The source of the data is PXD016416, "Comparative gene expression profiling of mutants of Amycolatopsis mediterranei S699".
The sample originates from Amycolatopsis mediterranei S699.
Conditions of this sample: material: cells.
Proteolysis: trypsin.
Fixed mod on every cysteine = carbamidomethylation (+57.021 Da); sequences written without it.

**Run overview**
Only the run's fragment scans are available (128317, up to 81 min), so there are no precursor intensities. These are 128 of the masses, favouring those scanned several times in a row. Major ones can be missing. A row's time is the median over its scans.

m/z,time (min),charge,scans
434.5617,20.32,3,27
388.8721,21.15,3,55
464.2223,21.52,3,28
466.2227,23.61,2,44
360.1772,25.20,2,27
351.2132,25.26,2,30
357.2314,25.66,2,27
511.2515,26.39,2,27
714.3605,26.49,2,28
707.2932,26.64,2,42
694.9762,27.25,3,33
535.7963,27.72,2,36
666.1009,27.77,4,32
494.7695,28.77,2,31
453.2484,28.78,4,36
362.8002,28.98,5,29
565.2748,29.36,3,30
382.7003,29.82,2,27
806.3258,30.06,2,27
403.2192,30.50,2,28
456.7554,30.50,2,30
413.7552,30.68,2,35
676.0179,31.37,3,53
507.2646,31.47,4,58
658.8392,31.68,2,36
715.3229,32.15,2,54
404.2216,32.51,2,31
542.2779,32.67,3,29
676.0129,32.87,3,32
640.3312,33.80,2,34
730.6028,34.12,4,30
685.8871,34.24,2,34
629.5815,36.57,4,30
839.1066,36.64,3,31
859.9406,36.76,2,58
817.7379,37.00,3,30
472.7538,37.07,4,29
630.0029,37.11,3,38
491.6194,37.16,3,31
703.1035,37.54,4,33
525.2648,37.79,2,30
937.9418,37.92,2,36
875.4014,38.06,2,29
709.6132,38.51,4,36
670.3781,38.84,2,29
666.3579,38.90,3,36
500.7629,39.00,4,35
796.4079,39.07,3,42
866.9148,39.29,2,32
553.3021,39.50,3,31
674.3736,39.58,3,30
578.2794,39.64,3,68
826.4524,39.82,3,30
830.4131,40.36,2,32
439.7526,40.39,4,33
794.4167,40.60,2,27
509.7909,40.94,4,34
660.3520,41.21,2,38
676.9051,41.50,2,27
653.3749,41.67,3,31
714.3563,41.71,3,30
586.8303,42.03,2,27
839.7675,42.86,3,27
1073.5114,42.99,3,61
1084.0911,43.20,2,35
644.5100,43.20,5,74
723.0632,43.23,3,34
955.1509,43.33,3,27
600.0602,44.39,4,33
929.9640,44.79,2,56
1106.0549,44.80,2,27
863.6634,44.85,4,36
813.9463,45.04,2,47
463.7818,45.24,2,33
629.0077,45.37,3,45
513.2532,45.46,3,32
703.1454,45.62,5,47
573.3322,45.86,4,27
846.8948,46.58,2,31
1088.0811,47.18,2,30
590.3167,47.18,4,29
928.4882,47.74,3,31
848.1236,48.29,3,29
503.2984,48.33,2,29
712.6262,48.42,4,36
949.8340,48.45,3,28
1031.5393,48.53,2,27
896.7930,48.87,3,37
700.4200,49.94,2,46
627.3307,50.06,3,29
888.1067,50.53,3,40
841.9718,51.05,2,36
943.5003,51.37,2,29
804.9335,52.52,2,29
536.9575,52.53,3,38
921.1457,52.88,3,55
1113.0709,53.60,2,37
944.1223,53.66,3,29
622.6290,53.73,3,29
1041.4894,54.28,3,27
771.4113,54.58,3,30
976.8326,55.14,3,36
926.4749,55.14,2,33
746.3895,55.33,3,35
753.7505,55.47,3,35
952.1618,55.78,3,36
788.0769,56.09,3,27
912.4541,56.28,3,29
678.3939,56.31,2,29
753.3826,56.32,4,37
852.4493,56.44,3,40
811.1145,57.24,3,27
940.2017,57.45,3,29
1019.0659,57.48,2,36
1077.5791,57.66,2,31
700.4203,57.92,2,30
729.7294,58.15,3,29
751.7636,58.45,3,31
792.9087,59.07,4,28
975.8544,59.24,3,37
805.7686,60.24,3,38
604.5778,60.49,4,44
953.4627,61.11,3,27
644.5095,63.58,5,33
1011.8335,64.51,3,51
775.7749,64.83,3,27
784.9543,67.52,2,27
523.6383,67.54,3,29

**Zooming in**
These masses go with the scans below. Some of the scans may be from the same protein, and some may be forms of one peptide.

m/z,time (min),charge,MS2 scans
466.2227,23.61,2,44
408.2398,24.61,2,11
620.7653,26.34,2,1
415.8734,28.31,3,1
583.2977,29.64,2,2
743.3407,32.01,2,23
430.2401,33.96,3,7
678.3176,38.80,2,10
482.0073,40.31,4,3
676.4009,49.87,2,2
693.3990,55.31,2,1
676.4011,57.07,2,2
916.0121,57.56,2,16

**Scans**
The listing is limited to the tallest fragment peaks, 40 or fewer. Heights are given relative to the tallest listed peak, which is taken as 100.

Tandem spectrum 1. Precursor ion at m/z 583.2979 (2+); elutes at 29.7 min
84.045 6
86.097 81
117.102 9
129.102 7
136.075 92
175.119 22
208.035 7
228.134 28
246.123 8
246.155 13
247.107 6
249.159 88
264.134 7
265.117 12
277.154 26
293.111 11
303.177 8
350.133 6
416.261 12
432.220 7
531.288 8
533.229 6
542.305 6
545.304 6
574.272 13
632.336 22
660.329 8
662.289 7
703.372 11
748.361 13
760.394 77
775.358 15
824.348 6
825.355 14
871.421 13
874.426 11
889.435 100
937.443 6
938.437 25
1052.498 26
What each peak is: [(175.119, "y1"), (303.177, "y2"), (416.261, "y3"), (545.304, "y4"), (632.336, "y5"), (703.372, "y6"), (760.394, "y7"), (889.435, "y8"), (1052.498, "y9"), (277.154, "b2"), (871.421, "y8-H2O"), (249.159, "a2"), (265.117, "int. YE-CO"), (293.111, "int. YE"), (350.133, "int. YEG"), (84.045, "imm(E-H2O)"), (86.097, "imm(L/I)"), (136.075, "imm(Y)")]
Match: IYEGASEIQR
Reliability: confident

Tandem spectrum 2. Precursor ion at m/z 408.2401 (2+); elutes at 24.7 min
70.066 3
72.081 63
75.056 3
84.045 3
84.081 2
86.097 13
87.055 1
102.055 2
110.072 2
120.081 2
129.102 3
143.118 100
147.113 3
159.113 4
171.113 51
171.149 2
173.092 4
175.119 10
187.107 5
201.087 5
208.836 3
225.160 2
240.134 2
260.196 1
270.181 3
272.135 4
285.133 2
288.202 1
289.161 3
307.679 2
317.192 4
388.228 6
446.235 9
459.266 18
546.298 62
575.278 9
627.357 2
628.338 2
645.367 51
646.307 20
What each peak is: [(175.119, "y1"), (289.161, "y2"), (388.228, "y3"), (459.266, "y4"), (546.298, "y5"), (645.367, "y6"), (171.113, "b2"), (270.181, "b3"), (272.135, "y2-NH3"), (627.357, "y6-H2O"), (628.338, "y6-NH3"), (143.118, "a2"), (159.113, "int. VS-CO"), (187.107, "int. VS"), (72.081, "imm(V)"), (87.055, "imm(N)")]
Match: AVVSAVNR
Reliability: confident

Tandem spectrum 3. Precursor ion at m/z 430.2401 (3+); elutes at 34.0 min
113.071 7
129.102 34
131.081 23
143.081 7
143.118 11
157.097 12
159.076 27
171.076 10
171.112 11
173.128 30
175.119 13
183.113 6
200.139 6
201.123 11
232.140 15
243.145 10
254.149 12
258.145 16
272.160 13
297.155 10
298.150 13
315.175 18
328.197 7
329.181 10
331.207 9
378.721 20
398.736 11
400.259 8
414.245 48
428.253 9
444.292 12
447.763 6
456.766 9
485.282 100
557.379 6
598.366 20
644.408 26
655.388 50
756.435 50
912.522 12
What each peak is: [(175.119, "y1"), (232.140, "y2"), (159.076, "b2"), (315.175, "b3"), (298.150, "b3-NH3"), (131.081, "a2")]
Match: ASRPGVFWRGR
Reliability: possible
Not ruled out: KVAESVQAMGLR (unlikely)
Another sequence also explains some of the peaks.

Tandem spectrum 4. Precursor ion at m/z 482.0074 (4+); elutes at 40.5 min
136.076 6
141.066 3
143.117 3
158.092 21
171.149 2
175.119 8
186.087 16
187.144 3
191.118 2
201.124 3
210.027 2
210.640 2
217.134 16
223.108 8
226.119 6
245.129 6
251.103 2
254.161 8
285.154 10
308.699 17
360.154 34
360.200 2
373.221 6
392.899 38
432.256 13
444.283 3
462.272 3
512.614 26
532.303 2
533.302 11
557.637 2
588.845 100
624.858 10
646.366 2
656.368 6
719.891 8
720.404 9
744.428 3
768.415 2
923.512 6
What each peak is: none
Match: no reliable match

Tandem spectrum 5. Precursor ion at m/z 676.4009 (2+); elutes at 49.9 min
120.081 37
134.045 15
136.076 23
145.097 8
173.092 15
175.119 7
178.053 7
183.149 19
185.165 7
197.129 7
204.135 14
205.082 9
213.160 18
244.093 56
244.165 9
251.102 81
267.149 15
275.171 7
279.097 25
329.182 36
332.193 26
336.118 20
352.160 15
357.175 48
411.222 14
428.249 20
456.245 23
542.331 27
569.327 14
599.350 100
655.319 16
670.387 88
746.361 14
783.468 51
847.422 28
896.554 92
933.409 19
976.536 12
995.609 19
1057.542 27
What each peak is: [(204.135, "y2"), (275.171, "y3"), (332.193, "y4"), (542.331, "y6"), (599.350, "y7"), (670.387, "y8"), (783.468, "y9"), (896.554, "y10"), (244.093, "b3"), (357.175, "b4"), (456.245, "b5"), (569.327, "b6"), (428.249, "y5-NH3"), (329.182, "a4"), (185.165, "int. LV-CO"), (213.160, "int. LV")]
Match: AGDLVLLAGPLGAGK
Reliability: confident

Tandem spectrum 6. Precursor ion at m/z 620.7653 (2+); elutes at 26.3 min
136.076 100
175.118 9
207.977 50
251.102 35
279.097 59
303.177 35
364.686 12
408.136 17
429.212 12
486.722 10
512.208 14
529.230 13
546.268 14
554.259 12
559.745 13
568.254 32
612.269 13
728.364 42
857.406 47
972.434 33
What each peak is: none
Match: unassigned

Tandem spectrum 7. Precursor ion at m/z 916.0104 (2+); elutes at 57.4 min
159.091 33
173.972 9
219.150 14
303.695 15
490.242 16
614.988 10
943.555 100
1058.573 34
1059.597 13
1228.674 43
What each peak is: [(943.555, "y9"), (1058.573, "y10"), (1228.674, "y12"), (490.242, "b4"), (219.150, "a2"), (159.091, "imm(W)")]
Match: VFWGIGIDPSIVTASLR
Reliability: probable

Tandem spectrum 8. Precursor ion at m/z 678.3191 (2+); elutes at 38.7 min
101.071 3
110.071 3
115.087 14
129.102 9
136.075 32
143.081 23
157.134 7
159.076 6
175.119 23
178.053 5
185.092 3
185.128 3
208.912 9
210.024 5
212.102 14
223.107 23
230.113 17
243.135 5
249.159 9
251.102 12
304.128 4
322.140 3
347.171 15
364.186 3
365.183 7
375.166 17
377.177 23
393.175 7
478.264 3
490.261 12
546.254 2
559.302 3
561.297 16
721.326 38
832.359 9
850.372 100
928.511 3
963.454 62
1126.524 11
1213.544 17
What each peak is: [(175.119, "y1"), (377.177, "y3"), (490.261, "y4"), (561.297, "y5"), (721.326, "y6"), (850.372, "y7"), (963.454, "y8"), (1126.524, "y9"), (1213.544, "y10"), (143.081, "b2"), (230.113, "b3"), (393.175, "b4"), (832.359, "y7-H2O"), (212.102, "b3-H2O"), (375.166, "b4-H2O"), (115.087, "a2"), (365.183, "a4"), (157.134, "int. AI-CO"), (159.076, "int. AS"), (185.128, "int. AI"), (223.107, "int. SY-CO"), (243.135, "int. IE"), (251.102, "int. SY"), (304.128, "int. ASY-H2O"), (322.140, "int. ASY"), (364.186, "int. SYI"), (136.075, "imm(Y)")]
Match: AASYIECAISDR
Reliability: confident

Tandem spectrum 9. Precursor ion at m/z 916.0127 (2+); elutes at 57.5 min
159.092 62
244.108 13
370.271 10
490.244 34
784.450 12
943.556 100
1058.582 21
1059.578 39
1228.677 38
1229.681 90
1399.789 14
The same precursor as scan 7 and at about the same time. Recurring here: that scan's b4, y9, y10 and y12.
What each peak is: [(943.556, "y9"), (1058.582, "y10"), (1228.677, "y12"), (490.244, "b4"), (244.108, "int. WG"), (159.092, "imm(W)")]
Match: VFWGIGIDPSIVTASLR
Reliability: probable

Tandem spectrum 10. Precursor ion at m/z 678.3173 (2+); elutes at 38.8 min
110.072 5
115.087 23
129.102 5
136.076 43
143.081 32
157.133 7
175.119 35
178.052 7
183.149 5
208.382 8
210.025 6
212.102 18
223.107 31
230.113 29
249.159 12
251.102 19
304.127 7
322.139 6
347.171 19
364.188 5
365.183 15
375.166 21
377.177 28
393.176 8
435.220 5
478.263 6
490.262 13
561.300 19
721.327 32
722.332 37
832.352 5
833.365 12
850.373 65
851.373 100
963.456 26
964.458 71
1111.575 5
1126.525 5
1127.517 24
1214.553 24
Same precursor as scan 8 and at about the same time. The peaks in common include scan 8's y1, y3, y4, y5, y6, y7, y8 and y9.
What each peak is: [(175.119, "y1"), (377.177, "y3"), (490.262, "y4"), (561.300, "y5"), (721.327, "y6"), (850.373, "y7"), (963.456, "y8"), (1126.525, "y9"), (143.081, "b2"), (230.113, "b3"), (393.176, "b4"), (212.102, "b3-H2O"), (375.166, "b4-H2O"), (115.087, "a2"), (365.183, "a4"), (223.107, "int. SY-CO"), (251.102, "int. SY"), (304.127, "int. ASY-H2O"), (322.139, "int. ASY"), (364.188, "int. SYI"), (136.076, "imm(Y)")]
Match: AASYIECAISDR
Reliability: confident

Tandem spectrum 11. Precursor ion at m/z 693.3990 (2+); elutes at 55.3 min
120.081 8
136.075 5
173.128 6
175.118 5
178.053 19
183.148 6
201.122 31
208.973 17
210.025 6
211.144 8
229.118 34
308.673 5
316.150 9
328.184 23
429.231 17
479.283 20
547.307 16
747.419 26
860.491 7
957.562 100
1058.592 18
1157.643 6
What each peak is: none
Match: no peptide assigned

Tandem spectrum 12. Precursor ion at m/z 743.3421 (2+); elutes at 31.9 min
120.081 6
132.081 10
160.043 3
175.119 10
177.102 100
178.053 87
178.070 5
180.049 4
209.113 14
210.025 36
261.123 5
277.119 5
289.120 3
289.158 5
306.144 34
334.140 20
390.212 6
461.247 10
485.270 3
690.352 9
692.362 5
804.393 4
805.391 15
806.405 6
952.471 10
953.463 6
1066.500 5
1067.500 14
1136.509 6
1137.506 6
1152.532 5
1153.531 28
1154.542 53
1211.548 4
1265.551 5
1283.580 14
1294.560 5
What each peak is: none
Match: no peptide assigned

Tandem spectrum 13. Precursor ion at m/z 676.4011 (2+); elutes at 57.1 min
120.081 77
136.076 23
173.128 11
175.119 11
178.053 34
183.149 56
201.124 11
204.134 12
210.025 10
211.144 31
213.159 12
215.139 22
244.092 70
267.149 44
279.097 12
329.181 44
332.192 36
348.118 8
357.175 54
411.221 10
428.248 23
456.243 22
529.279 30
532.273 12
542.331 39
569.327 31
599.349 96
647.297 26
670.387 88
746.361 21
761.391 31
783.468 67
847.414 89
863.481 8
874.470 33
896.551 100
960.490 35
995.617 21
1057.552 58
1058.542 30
Same precursor as scan 5, but 7 min later. Shared peaks include scan 5's b6, y2, y4, y6, y7, y8, y9 and y10.
What each peak is: [(204.134, "y2"), (332.192, "y4"), (542.331, "y6"), (599.349, "y7"), (670.387, "y8"), (783.468, "y9"), (896.551, "y10"), (995.617, "y11"), (244.092, "b3"), (357.175, "b4"), (456.243, "b5"), (569.327, "b6"), (428.248, "y5-NH3"), (329.181, "a4"), (183.149, "int. PL-CO"), (211.144, "int. PL"), (213.159, "int. LV")]
Match: AGDLVLLAGPLGAGK
Reliability: confident

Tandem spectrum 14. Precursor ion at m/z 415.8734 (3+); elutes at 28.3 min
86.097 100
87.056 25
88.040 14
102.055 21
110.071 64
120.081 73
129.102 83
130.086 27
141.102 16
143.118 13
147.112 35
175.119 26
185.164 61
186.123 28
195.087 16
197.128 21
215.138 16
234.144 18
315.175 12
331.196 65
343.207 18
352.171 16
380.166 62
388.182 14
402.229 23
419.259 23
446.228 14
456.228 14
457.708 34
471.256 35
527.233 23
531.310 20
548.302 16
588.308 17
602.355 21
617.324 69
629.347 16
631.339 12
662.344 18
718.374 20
What each peak is: none
Match: not identified
Some peaks fit a peptide that may have been co-isolated: HGGGAFSGKDPSK (3+), giving y1 147.112, b2 195.087, y2 234.144, y3 331.196, b5 380.166, b6 527.233, y6 631.339, y7 718.374

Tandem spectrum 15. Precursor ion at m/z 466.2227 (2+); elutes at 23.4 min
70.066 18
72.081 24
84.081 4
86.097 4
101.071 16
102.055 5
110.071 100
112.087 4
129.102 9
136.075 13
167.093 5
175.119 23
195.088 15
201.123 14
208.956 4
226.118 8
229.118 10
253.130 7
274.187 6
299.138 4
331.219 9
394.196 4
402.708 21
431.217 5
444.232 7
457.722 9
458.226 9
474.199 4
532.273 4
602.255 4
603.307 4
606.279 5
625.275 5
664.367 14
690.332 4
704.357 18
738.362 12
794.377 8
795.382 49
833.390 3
What each peak is: none
Match: no reliable match

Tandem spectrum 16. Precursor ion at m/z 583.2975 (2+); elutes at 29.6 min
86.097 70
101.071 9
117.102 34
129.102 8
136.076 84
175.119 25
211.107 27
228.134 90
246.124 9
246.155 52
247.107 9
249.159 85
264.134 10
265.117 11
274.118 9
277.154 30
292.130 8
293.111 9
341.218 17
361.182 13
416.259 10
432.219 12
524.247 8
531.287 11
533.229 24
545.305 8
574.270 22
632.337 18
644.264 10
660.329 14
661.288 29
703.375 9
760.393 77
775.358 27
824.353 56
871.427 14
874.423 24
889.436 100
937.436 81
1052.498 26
The same precursor as scan 1 and at about the same time. Recurring here: that scan's y1, y3, y4, y5, y6, y7, y8 and y9.
What each peak is: [(175.119, "y1"), (416.259, "y3"), (545.305, "y4"), (632.337, "y5"), (703.375, "y6"), (760.393, "y7"), (889.436, "y8"), (1052.498, "y9"), (277.154, "b2"), (871.427, "y8-H2O"), (249.159, "a2"), (265.117, "int. YE-CO"), (293.111, "int. YE"), (86.097, "imm(L/I)"), (101.071, "imm(Q)"), (136.076, "imm(Y)")]
Match: IYEGASEIQR
Reliability: confident
Looks chimeric with: VQLYQGDDAR (2+), giving b2 228.134, y2 246.155, b3 341.218, y3 361.182, y5 533.229, y6 661.288, y7 824.353, y8 937.436

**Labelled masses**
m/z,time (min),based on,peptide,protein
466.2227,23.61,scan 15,unknown,-
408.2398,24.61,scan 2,AVVSAVNR,leuA
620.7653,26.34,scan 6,unknown,-
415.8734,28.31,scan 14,unknown,-
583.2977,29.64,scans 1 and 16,IYEGASEIQR,Acyl-CoA dehydrogenase (A0A9R0P6C3)
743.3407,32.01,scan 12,unknown,-
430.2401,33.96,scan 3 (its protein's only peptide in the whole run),ASRPGVFWRGR (only a guess),"Transposase IS4 family protein (A0A9R0P4T4), if the peptide is right (rests on one peptide)"
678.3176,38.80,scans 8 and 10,AASYIECAISDR,leuA
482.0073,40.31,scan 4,unknown,-
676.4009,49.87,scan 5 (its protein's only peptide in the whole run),AGDLVLLAGPLGAGK,tRNA threonylcarbamoyladenosine biosynthesis protein TsaE (A0A9R0NRF8) (rests on one peptide)
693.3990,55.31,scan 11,unknown,-
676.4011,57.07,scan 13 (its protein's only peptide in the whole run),AGDLVLLAGPLGAGK,tRNA threonylcarbamoyladenosine biosynthesis protein TsaE (A0A9R0NRF8) (rests on one peptide)
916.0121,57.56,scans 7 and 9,VFWGIGIDPSIVTASLR,leuA

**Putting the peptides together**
- Scans 2, 7, 8, 9 and 10: 3 peptides of 2-isopropylmalate synthase (leuA, A0A9R0P722). These scans cover residues 522-558 of its 561 residues.